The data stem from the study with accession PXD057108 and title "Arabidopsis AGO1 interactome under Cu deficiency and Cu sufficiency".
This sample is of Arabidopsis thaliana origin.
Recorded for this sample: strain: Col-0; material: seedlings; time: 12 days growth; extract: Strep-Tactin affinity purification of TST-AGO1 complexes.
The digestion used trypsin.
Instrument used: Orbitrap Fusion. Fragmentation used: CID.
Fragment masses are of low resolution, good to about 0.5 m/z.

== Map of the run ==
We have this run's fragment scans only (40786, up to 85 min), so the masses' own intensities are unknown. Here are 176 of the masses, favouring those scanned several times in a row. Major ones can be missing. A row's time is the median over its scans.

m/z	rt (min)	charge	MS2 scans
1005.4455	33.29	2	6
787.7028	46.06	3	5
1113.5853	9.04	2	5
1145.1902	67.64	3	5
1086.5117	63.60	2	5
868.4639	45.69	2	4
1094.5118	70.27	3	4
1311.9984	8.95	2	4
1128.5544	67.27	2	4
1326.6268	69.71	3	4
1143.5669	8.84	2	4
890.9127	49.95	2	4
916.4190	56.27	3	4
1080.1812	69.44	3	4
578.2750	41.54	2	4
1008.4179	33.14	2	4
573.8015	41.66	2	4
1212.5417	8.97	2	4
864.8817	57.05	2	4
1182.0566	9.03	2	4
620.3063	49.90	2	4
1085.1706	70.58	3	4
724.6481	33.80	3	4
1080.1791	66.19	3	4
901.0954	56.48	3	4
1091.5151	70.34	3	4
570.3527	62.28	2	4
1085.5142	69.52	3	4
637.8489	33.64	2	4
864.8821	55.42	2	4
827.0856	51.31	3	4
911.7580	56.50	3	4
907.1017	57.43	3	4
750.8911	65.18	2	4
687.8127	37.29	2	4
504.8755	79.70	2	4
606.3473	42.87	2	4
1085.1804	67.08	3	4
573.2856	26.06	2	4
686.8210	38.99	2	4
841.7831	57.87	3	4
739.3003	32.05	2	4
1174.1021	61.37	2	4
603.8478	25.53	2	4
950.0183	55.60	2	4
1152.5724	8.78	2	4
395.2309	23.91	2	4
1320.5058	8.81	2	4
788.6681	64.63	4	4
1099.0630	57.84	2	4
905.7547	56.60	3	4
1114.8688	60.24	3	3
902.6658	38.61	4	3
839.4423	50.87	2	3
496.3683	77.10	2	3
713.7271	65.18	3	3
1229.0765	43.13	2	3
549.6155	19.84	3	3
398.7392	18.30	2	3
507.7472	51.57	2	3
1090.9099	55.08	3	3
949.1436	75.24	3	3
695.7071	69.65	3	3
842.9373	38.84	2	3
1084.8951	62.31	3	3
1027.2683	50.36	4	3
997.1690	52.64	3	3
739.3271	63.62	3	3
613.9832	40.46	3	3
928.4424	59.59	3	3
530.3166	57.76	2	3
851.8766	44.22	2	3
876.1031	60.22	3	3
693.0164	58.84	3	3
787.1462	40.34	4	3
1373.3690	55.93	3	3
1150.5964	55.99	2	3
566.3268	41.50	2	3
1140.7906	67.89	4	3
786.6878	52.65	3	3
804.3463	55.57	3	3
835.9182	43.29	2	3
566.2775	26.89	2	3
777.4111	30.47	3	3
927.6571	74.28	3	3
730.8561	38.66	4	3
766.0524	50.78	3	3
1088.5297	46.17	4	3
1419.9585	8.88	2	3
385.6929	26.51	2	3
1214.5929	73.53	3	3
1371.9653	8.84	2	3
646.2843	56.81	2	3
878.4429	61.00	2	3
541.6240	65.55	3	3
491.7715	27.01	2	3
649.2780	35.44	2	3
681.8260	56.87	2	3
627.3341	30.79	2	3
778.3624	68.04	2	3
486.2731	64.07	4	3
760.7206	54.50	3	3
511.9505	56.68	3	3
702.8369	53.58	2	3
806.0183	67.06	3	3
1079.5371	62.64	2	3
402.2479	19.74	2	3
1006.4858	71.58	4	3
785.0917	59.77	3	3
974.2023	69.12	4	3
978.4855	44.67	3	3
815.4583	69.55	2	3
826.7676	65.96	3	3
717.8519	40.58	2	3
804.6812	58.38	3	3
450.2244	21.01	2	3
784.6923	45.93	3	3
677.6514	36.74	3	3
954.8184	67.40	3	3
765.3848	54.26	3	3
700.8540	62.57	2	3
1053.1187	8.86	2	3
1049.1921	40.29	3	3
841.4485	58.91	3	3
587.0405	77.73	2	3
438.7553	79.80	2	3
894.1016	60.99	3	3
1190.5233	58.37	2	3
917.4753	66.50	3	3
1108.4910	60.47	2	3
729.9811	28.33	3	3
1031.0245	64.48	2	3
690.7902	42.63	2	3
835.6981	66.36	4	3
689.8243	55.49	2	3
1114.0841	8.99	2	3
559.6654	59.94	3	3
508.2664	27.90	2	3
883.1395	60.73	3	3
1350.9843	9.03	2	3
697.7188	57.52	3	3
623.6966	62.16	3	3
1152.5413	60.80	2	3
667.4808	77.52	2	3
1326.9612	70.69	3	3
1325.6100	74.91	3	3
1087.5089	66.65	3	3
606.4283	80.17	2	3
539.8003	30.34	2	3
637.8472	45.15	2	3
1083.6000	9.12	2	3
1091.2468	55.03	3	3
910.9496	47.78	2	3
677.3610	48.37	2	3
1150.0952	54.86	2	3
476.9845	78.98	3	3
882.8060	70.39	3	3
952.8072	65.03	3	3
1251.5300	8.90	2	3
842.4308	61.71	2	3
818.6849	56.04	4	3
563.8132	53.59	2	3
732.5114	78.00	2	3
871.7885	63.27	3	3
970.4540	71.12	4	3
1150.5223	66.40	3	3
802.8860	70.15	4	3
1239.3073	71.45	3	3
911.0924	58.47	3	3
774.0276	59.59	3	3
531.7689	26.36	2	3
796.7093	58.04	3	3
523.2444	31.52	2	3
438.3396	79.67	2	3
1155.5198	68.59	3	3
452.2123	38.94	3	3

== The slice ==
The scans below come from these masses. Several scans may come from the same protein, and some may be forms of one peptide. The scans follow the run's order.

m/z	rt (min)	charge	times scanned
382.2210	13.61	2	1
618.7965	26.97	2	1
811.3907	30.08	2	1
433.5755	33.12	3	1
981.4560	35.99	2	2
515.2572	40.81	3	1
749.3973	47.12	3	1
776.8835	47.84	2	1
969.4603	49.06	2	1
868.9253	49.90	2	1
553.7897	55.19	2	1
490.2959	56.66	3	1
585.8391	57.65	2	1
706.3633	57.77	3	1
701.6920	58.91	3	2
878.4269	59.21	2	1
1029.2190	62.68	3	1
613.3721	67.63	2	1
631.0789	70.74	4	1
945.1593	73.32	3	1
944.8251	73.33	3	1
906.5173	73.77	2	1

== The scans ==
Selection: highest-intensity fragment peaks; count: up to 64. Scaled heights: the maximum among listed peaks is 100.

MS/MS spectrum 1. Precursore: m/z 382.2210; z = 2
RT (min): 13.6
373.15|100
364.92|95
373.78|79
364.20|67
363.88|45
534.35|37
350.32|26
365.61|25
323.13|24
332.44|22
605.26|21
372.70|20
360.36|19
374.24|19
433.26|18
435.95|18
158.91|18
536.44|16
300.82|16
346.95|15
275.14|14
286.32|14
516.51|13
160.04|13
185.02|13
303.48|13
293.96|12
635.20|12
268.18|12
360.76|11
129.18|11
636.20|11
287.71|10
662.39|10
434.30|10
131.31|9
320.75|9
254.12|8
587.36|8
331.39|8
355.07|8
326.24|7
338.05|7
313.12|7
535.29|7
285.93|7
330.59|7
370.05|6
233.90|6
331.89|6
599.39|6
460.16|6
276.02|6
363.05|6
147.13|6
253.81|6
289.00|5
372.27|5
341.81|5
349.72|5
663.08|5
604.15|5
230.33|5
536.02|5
ID: TGATGTKK, 0.98
Annotation:
* 373.15 = precursor-H2O++
* 534.35 = y5
* 605.26 = y6
* 433.26 = y4
* 158.91 = b2
* 275.14 = y2
* 662.39 = y7
* 587.36 = y6-H2O
* 313.12 = b4-H2O
* 535.29 = y5 M+1
* 370.05 = b5-H2O
* 147.13 = y1

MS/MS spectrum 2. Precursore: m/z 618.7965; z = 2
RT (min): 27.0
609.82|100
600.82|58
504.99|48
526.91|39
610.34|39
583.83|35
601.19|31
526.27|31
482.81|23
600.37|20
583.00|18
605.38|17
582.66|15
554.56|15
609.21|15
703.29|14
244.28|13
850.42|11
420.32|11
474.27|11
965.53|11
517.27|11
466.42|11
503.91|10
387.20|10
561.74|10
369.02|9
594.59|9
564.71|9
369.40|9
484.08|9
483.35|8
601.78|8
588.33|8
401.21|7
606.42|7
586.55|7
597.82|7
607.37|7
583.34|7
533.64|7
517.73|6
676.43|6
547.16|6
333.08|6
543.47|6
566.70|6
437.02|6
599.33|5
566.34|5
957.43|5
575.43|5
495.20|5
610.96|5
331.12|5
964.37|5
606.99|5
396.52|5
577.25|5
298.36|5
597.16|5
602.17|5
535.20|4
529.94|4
ID: [Acetyl]-ATTASSAANSASR, 0.99
Annotation:
* 609.82 = precursor-H2O++
* 605.38 = y6
* 703.29 = b8
* 850.42 = y9
* 420.32 = y4
* 474.27 = b5
* 517.27 = y5-NH3
* 387.20 = b4
* 588.33 = y6-NH3
* 606.42 = y6 M+1
* 676.43 = y7
* 333.08 = y3
* 957.43 = b11-H2O

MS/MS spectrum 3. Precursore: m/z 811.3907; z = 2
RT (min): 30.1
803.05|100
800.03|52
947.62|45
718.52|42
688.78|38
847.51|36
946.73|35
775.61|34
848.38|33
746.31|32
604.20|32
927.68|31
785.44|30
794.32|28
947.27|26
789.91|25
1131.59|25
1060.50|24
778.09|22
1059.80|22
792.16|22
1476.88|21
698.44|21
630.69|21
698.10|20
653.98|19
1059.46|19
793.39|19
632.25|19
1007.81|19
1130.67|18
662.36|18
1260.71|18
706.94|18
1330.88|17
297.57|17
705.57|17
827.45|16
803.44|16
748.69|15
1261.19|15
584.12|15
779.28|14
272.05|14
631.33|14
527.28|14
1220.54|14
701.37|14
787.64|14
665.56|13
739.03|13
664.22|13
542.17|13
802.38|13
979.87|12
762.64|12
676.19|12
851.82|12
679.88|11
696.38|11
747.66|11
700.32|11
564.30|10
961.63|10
ID: MC[Carbamidomethyl]AEAIVEGSQNGKK, 0.99
Annotation:
* 718.52 = y7
* 847.51 = y8
* 946.73 = y9
* 775.61 = b7
* 746.31 = y14++
* 1059.80 = y10
* 630.69 = y12++
* 1130.67 = y11
* 1330.88 = y13
* 802.38 = precursor-H2O++
* 961.63 = b9

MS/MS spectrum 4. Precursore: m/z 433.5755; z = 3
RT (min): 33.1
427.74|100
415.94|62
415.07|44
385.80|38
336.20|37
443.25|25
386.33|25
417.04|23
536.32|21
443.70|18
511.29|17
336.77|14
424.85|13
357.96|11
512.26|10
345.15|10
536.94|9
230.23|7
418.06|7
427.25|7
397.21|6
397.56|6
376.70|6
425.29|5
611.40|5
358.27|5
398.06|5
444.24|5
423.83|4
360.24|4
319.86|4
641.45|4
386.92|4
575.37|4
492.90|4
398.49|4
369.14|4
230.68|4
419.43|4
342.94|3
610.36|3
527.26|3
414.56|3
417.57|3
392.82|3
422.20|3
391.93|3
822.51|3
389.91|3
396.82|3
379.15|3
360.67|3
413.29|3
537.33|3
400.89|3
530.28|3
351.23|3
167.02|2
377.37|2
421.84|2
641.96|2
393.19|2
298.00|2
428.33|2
ID: QVSVDVPDVKGR, 0.99
Annotation:
* 427.74 = precursor-H2O+++
* 385.80 = y7++
* 336.20 = y6++
* 443.25 = y8++
* 536.32 = y10++
* 511.29 = b5-H2O
* 357.96 = y10+++
* 360.24 = y3
* 492.90 = y9++

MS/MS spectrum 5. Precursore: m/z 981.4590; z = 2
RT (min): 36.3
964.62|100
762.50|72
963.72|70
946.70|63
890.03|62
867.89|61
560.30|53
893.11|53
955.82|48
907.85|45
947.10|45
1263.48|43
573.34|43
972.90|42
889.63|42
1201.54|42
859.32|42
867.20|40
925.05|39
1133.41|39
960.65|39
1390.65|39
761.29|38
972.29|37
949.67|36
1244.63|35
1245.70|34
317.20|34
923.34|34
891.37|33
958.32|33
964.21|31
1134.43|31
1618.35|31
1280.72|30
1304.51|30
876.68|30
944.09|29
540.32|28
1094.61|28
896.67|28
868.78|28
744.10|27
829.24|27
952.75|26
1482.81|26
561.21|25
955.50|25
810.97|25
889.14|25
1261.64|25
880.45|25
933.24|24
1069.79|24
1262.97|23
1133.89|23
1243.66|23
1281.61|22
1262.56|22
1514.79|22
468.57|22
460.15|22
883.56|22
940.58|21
ID: SQEDLKQEQDSIEDAAR, 0.99
Annotation:
* 573.34 = b5
* 1201.54 = b10
* 1133.41 = y10
* 761.29 = y7
* 972.29 = precursor-H2O++
* 317.20 = y3 or a3
* 958.32 = b8
* 829.24 = b7
* 1261.64 = y11
* 1243.66 = y11-H2O
* 1262.56 = y11 M+1
* 460.15 = b4
* 940.58 = b8-H2O

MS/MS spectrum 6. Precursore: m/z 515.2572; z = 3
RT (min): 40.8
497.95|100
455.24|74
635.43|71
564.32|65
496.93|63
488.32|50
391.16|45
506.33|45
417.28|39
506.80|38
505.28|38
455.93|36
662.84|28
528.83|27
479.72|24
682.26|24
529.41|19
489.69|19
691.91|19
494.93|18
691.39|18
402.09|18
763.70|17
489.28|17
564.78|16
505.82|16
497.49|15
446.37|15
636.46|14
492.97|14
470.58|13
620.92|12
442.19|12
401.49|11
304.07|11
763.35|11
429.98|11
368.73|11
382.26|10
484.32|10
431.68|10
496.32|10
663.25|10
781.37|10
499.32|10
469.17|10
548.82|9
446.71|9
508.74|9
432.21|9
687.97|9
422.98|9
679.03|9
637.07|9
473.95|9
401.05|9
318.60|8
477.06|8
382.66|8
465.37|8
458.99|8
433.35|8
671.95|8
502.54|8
ID: DTHEAQVQFALER, 0.99
Annotation:
* 455.24 = b8++
* 635.43 = y5
* 564.32 = b10++
* 488.32 = y4
* 391.16 = b7++
* 417.28 = y3
* 528.83 = b9++
* 682.26 = b6
* 489.28 = y4 M+1
* 636.46 = y5 M+1
* 620.92 = b11++
* 763.35 = y6 or b7-H2O
* 382.26 = y6++ or b7-H2O++
* 781.37 = b7

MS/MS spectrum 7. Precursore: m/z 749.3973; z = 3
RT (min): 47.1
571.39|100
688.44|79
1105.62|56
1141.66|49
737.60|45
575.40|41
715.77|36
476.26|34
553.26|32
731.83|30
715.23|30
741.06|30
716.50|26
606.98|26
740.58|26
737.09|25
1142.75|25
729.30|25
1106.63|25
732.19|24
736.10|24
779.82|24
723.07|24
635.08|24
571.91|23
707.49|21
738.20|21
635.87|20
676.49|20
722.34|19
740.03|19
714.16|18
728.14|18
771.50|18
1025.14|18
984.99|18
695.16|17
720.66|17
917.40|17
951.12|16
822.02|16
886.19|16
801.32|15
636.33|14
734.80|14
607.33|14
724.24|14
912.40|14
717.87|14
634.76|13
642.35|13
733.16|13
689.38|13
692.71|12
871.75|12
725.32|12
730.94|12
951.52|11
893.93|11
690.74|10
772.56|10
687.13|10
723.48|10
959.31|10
ID: LKEENGLSYAPDQILVSNGAK, 0.90
Annotation:
* 571.39 = y11++
* 688.44 = y7
* 1105.62 = b10
* 1141.66 = y11
* 575.40 = y6
* 476.26 = y5
* 553.26 = b10++
* 731.83 = y14++
* 606.98 = y12++
* 1142.75 = y11 M+1
* 1106.63 = b10 M+1
* 886.19 = b16++
* 689.38 = y7 M+1

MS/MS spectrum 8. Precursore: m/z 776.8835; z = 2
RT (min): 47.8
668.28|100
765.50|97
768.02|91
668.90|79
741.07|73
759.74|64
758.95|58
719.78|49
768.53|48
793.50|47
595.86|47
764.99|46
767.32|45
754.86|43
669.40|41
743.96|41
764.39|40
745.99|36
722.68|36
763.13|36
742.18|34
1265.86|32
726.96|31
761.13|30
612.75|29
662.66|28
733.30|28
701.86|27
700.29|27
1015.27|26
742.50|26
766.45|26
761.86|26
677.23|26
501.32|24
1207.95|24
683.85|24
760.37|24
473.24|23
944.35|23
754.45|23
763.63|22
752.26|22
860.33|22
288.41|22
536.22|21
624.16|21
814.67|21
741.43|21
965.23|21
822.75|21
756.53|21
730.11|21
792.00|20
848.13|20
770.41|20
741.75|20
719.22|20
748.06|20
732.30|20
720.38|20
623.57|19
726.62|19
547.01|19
ID: unknown

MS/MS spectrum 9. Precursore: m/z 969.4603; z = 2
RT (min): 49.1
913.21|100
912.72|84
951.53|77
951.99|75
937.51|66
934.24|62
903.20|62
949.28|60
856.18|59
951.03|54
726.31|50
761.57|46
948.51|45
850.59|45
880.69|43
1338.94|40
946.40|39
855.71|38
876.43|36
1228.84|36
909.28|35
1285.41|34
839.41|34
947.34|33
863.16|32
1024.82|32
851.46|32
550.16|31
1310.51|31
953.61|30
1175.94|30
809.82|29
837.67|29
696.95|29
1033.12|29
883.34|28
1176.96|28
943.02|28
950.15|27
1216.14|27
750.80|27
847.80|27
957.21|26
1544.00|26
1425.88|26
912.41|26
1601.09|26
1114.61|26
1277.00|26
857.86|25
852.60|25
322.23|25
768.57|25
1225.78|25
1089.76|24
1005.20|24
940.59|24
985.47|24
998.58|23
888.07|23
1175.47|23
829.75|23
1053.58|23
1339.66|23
ID: SSYSSSYSN[Deamidated]NVDLLVSSK, 0.25 or SSYSSSYSNNVDLLVSSK with an M+1 precursor, 0.10 or SSYSSSYSNN[Deamidated]VDLLVSSK, 0.10
Annotation, assuming the first:
* 761.57 = y7
* 946.40 = b9-H2O
* 1089.76 = y10
* 1339.66 = y12

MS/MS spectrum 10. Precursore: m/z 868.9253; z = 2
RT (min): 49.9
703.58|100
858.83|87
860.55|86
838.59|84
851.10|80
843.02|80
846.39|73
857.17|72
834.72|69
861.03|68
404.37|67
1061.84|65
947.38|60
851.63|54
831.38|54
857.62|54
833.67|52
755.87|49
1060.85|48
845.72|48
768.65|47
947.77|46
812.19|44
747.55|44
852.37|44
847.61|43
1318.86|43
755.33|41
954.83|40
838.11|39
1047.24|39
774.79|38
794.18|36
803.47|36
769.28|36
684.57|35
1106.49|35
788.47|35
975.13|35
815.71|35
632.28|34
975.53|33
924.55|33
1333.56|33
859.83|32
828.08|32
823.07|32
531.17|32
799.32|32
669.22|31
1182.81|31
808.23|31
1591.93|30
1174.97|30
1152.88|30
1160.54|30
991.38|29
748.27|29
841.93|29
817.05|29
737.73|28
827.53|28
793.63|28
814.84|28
ID: NSMSEKLAEDIDSAVK, 0.99
Annotation:
* 404.37 = y4
* 947.38 = y9
* 1060.85 = y10
* 768.65 = y14++
* 812.19 = y15++
* 747.55 = y7
* 632.28 = y6
* 1333.56 = b12
* 531.17 = y10++ or b5-H2O
* 737.73 = b14-H2O++

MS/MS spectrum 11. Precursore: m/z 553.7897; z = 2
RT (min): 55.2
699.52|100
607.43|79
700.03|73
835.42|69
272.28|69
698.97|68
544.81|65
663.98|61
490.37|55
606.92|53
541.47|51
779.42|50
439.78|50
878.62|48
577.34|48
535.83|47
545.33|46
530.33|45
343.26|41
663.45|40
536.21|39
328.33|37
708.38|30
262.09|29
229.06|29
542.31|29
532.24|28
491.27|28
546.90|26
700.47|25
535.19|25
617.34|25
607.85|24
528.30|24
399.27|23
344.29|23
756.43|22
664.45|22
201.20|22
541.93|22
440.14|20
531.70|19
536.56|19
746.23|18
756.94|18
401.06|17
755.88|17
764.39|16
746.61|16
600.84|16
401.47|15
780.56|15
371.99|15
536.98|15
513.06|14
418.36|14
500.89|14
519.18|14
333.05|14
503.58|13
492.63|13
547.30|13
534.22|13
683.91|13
ID: DIVAMSFAPR, 0.99
Annotation:
* 835.42 = b8
* 272.28 = y2
* 544.81 = precursor-H2O++
* 490.37 = y4
* 779.42 = y7
* 439.78 = y8++
* 878.62 = y8
* 577.34 = y5
* 530.33 = b5
* 343.26 = y3
* 328.33 = b3
* 708.38 = y6
* 229.06 = b2
* 617.34 = b6
* 399.27 = b4
* 201.20 = a2
* 764.39 = b7
* 780.56 = y7 M+1

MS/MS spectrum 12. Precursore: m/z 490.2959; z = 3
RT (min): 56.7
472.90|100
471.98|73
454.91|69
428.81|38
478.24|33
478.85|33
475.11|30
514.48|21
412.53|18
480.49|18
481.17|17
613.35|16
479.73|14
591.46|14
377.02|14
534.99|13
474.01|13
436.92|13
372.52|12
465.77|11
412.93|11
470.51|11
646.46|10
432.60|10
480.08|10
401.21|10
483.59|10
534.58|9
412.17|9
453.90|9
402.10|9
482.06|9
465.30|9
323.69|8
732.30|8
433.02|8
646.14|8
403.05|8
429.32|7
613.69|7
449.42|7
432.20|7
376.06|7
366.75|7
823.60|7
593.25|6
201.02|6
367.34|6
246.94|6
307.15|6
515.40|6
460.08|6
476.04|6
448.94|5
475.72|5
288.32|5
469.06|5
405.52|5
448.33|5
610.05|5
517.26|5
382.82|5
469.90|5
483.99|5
ID: SREC[Carbamidomethyl]LPLVLIIR, 0.99
Annotation:
* 428.81 = b7++
* 478.24 = b8++
* 514.48 = y4
* 412.53 = y7++
* 613.35 = y5 or y10++
* 591.46 = b10++
* 534.99 = b9++
* 372.52 = b6++
* 646.46 = b5
* 401.21 = y3
* 323.69 = b5++
* 823.60 = y7
* 515.40 = y4 M+1
* 288.32 = y2
* 469.06 = y8++

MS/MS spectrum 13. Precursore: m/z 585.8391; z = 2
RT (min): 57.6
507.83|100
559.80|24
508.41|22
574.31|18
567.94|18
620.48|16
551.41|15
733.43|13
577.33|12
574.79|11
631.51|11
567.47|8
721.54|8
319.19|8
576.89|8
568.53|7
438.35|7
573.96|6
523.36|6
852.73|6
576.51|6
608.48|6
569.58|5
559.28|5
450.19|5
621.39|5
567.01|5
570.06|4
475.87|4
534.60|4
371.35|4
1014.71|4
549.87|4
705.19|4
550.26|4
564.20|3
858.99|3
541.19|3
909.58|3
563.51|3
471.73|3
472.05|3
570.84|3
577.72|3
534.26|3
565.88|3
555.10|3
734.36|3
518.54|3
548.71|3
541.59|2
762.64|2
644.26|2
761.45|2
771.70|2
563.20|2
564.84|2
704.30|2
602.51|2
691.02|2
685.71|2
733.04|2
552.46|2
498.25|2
ID: GVPAIIGIMGSR, 0.99
Annotation:
* 507.83 = y10++
* 620.48 = y6
* 551.41 = b6
* 733.43 = y7
* 721.54 = b8
* 319.19 = y3
* 438.35 = b5
* 608.48 = b7
* 450.19 = y4
* 621.39 = y6 M+1
* 1014.71 = y10
* 909.58 = b10
* 563.51 = y5
* 734.36 = y7 M+1
* 552.46 = b6 M+1

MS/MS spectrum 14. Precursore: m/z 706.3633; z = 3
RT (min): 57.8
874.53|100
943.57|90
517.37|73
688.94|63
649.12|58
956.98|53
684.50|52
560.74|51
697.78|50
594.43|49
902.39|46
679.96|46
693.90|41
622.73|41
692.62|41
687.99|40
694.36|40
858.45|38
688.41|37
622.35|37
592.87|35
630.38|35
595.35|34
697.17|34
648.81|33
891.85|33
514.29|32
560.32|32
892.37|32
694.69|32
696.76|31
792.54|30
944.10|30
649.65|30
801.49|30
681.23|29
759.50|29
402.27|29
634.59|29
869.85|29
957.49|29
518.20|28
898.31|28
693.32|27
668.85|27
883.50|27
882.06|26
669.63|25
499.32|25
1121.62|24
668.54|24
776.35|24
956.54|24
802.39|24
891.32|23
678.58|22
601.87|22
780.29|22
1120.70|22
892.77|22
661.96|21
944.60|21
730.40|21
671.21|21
ID: AKENAPC[Propionamide]IVFVDEIDAVGR, 0.70
Annotation:
* 874.53 = y8
* 943.57 = b17++
* 517.37 = y5
* 560.74 = y10++
* 679.96 = b12++
* 622.73 = b11++
* 858.45 = b15++
* 630.38 = y6
* 514.29 = b5
* 759.50 = y7
* 402.27 = y4
* 518.20 = y5 M+1
* 499.32 = b9++ or y5-H2O
* 1120.70 = y10

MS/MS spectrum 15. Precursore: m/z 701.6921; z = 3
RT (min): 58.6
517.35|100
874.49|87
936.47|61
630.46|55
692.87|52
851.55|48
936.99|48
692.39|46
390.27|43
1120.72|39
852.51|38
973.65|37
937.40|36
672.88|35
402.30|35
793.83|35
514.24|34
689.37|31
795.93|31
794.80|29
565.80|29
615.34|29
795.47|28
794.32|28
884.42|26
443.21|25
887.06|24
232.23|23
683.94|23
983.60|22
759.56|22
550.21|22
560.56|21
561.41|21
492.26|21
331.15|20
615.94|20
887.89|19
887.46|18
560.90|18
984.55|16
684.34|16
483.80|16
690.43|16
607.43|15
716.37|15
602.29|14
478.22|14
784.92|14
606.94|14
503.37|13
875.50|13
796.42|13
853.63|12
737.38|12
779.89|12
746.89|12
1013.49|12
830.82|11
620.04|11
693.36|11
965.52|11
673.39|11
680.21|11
ID: AKENAPC[Carbamidomethyl]IVFVDEIDAVGR, 0.99
Annotation:
* 517.35 = y5
* 874.49 = y8
* 936.47 = b17++
* 630.46 = y6
* 851.55 = b15++
* 1120.72 = y10
* 973.65 = y9
* 672.88 = b12++
* 402.30 = y4
* 793.83 = b14++
* 514.24 = b5
* 565.80 = b10++
* 615.34 = b11++
* 795.47 = y14++
* 884.42 = b8
* 443.21 = b4
* 887.06 = b16++
* 232.23 = y2
* 983.60 = b9
* 759.56 = y7
* 492.26 = b9++
* 331.15 = y3
* 560.90 = y10++
* 984.55 = b9 M+1
* 875.50 = y8 M+1
* 737.38 = b13++
* 746.89 = y13++

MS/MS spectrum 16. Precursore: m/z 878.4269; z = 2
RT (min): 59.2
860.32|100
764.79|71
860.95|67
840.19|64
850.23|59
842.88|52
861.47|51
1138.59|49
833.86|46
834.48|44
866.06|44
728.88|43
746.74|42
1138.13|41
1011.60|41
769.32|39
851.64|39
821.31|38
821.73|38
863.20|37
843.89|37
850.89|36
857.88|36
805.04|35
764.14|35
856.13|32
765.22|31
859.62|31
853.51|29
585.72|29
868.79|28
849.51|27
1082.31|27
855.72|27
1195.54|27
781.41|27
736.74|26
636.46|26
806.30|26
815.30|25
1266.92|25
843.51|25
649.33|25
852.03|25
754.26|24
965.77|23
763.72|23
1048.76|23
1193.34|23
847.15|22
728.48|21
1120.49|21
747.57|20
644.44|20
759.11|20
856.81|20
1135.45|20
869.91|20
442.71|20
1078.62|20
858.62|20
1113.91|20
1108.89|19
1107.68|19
ID: FGGIDALAQEYGQGMAK, 0.90
Annotation:
* 1011.60 = y9
* 805.04 = y16++
* 1082.31 = y10
* 1195.54 = y11
* 754.26 = y7

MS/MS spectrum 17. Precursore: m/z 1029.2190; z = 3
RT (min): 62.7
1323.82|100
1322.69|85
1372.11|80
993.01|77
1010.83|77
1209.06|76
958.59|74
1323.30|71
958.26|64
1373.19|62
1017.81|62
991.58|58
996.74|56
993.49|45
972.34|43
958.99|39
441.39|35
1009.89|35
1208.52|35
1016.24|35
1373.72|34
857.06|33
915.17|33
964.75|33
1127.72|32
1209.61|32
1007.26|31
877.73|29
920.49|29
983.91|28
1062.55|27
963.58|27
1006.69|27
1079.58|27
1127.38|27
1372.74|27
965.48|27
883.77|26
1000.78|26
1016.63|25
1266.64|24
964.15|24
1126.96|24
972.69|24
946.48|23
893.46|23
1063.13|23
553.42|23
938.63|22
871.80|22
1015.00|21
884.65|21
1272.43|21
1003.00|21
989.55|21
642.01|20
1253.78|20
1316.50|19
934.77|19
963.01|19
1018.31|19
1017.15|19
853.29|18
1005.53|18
ID: VNKVDLYENGTIAIVEAVSPELGNRVER with an M+1 precursor, 0.70 or VNKVDLYEN[Deamidated]GTIAIVEAVSPELGNRVER, 0.15
Annotation, assuming the first:
* 1322.69 = y24++
* 1372.11 = y25++
* 1209.06 = y22++
* 972.34 = y8
* 441.39 = b4
* 915.17 = y25+++ or b17++
* 1062.55 = y20++
* 1127.38 = y21++
* 1005.53 = y19++

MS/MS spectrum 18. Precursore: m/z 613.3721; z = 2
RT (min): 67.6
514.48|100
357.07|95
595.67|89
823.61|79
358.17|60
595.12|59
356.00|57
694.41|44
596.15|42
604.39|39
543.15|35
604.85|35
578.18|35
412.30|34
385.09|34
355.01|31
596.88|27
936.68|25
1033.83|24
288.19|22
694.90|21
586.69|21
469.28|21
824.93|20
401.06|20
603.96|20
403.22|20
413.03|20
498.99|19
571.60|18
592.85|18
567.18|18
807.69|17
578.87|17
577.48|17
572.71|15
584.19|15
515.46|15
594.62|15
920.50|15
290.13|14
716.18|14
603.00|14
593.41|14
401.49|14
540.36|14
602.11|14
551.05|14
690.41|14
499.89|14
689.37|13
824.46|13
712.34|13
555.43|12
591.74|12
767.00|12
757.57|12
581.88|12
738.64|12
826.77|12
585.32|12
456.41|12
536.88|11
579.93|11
Compared with scan 12, this peptide measures about 243.14 Da lighter. Shared peaks include that scan's y2, y3, y4, y7 and y7++. Moved by the same mass: that scan's b5 to 403.22 (b3 here).
ID: EC[Carbamidomethyl]LPLVLIIR, 0.75
Annotation:
* 514.48 = y4
* 823.61 = y7
* 694.41 = b6-H2O
* 604.39 = precursor-H2O++
* 412.30 = y7++
* 385.09 = b3-H2O
* 936.68 = y8
* 288.19 = y2
* 403.22 = b3
* 515.46 = y4 M+1
* 920.50 = b8-H2O
* 290.13 = b2
* 401.49 = y3
* 824.46 = y7 M+1
* 712.34 = b6

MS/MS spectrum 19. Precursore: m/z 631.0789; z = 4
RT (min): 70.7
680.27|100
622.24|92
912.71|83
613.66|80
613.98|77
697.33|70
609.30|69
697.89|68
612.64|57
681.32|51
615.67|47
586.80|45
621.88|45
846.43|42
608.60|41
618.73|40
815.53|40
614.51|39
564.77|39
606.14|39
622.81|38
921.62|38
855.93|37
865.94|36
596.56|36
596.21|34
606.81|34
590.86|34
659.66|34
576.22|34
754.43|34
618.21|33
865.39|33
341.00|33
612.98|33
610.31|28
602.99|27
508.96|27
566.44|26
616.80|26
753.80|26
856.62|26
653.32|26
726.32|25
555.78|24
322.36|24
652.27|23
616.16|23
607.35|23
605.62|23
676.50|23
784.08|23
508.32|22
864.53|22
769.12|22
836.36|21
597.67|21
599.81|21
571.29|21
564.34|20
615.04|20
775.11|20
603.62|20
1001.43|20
ID: EAMDKLVEVLLEKETIGGDEFR, 0.90
Annotation:
* 680.27 = y6
* 697.33 = y12++
* 681.32 = y6 M+1
* 564.77 = b10++
* 921.62 = b16++
* 865.39 = b15++
* 566.44 = y4
* 753.80 = y13++
* 322.36 = y2
* 508.32 = b9++

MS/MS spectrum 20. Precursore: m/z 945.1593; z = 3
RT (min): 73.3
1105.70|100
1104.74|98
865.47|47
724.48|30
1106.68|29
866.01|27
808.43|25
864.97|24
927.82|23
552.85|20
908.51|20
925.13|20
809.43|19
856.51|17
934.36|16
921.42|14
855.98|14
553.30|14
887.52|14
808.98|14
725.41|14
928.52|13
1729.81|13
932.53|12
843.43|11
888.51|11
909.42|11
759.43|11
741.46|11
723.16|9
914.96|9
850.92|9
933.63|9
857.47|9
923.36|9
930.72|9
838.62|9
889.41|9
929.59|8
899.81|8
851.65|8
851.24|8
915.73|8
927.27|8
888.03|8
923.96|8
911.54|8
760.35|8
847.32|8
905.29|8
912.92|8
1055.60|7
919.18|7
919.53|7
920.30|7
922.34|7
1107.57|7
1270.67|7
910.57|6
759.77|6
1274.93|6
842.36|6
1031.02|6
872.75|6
ID: TTGLTDAVQTGTGQLN[Deamidated]GIPVALGVMDFR, 0.25 or TTGLTDAVQTGTGQ[Deamidated]LNGIPVALGVMDFR, 0.10
Annotation, assuming the first:
* 1104.74 = y10
* 865.47 = b18++
* 724.48 = y6
* 552.85 = y10++
* 908.51 = y8
* 856.51 = b18-H2O++
* 887.52 = b9
* 808.98 = b17++
* 725.41 = y6 M+1
* 1729.81 = b18
* 909.42 = y8 M+1
* 759.43 = b8
* 741.46 = b8-H2O
* 723.16 = b15++
* 923.36 = y18++
* 905.29 = b19-H2O++
* 1055.60 = b22++
* 1274.93 = y12

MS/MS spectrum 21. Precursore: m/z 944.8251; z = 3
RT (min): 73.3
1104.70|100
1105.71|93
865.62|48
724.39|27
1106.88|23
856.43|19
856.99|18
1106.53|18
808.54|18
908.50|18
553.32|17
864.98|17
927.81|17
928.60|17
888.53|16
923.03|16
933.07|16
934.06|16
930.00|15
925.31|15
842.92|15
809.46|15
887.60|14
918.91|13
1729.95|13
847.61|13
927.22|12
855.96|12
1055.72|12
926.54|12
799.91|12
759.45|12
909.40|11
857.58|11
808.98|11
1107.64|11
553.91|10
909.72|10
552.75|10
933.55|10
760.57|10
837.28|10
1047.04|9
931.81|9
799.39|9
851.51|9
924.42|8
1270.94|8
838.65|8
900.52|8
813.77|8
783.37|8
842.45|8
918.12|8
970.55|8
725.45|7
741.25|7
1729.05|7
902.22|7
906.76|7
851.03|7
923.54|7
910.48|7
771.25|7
ID: TTGLTDAVQTGTGQLNGIPVALGVMDFR, 0.90
Annotation:
* 1104.70 = y10
* 724.39 = y6
* 808.54 = b17++
* 908.50 = y8
* 864.98 = b18++
* 923.03 = y18++
* 887.60 = b9
* 855.96 = b18-H2O++
* 759.45 = b8
* 909.40 = y8 M+1
* 837.28 = y7
* 970.55 = b10-H2O
* 725.45 = y6 M+1
* 741.25 = b8-H2O
* 1729.05 = b18

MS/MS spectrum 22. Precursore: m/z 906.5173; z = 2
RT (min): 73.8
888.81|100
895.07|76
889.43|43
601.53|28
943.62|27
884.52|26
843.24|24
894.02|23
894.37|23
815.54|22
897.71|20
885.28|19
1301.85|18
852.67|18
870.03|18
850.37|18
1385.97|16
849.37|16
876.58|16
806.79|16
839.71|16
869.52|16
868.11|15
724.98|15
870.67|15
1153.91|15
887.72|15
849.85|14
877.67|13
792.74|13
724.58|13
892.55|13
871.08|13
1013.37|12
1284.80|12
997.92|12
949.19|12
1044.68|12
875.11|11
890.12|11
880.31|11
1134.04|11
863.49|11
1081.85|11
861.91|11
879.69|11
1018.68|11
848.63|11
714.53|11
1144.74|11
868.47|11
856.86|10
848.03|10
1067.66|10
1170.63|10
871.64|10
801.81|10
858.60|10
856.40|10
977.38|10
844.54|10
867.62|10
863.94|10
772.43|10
ID: LAELTNNIQTILEALR, 0.99
Annotation:
* 601.53 = y5
* 943.62 = y8
* 815.54 = y7
* 897.71 = precursor-H2O++
* 1385.97 = y12
* 869.52 = b8
* 1284.80 = y11
* 714.53 = y6
* 1170.63 = y10

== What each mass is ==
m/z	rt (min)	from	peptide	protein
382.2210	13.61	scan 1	TGATGTKK	CHLP
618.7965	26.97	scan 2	[Acetyl]-ATTASSAANSASR	LARP1B
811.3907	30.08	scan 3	MC[Carbamidomethyl]AEAIVEGSQNGKK	CHLP
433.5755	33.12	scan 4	QVSVDVPDVKGR	FTSH2 (or a close relative)
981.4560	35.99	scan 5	SQEDLKQEQDSIEDAAR	At1g33170
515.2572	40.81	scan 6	DTHEAQVQFALER	At1g33170 (or a close relative)
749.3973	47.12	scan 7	LKEENGLSYAPDQILVSNGAK	PAT
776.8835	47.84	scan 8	unknown	-
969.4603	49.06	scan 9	SSYSSSYSN[Deamidated]NVDLLVSSK (only a guess)	accD, if the peptide is right
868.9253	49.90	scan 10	NSMSEKLAEDIDSAVK	FTSH2
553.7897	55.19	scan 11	DIVAMSFAPR	At1g33170
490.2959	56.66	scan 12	SREC[Carbamidomethyl]LPLVLIIR	RPS4A (or a close relative)
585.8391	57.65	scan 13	GVPAIIGIMGSR	At1g33170 (or a close relative)
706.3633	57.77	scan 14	AKENAPC[Propionamide]IVFVDEIDAVGR (uncertain)	FTSH2 (or a close relative), if the peptide is right
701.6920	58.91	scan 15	AKENAPC[Carbamidomethyl]IVFVDEIDAVGR	FTSH2 (or a close relative)
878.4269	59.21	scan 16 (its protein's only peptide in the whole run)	FGGIDALAQEYGQGMAK	DUF7794 domain-containing protein (A0A5S9XF67) (rests on one peptide)
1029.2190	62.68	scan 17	VNKVDLYENGTIAIVEAVSPELGNRVER with an M+1 precursor (uncertain)	FTSH2
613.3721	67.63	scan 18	EC[Carbamidomethyl]LPLVLIIR (uncertain)	RPS4A (or a close relative), if the peptide is right
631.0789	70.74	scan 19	EAMDKLVEVLLEKETIGGDEFR	FTSH2
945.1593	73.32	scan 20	TTGLTDAVQTGTGQLN[Deamidated]GIPVALGVMDFR (only a guess)	accD, if the peptide is right
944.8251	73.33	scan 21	TTGLTDAVQTGTGQLNGIPVALGVMDFR	accD
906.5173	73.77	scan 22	LAELTNNIQTILEALR	LARP1B

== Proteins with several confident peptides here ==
- Scans 1 and 3: 2 peptides of Geranylgeranyl diphosphate reductase, chloroplastic (CHLP, Q9CA67). These scans cover residues 194-201 and 355-369 of its 467 residues.
- Scans 2 and 22: 2 peptides of La-related protein 1B (LARP1B, Q8RWR2). These scans cover residues 2-14 and 378-393 of its 452 residues.
- Scans 4, 10, 15, 17 and 19: 5 peptides of ATP-dependent zinc metalloprotease FTSH 2, chloroplastic (FTSH2, O80860). These scans cover residues 106-133, 315-333, 391-402, 608-623 and 642-663 of its 695 residues. 2 of the peptides could also come from a close relative. Scan 14 may belong here too.
- Scans 5, 6, 11 and 13: 4 peptides of Probable methyltransferase PMT18 (At1g33170, Q9C884). These scans cover residues 253-287 and 348-364 of its 639 residues. 2 of the peptides could also come from a close relative.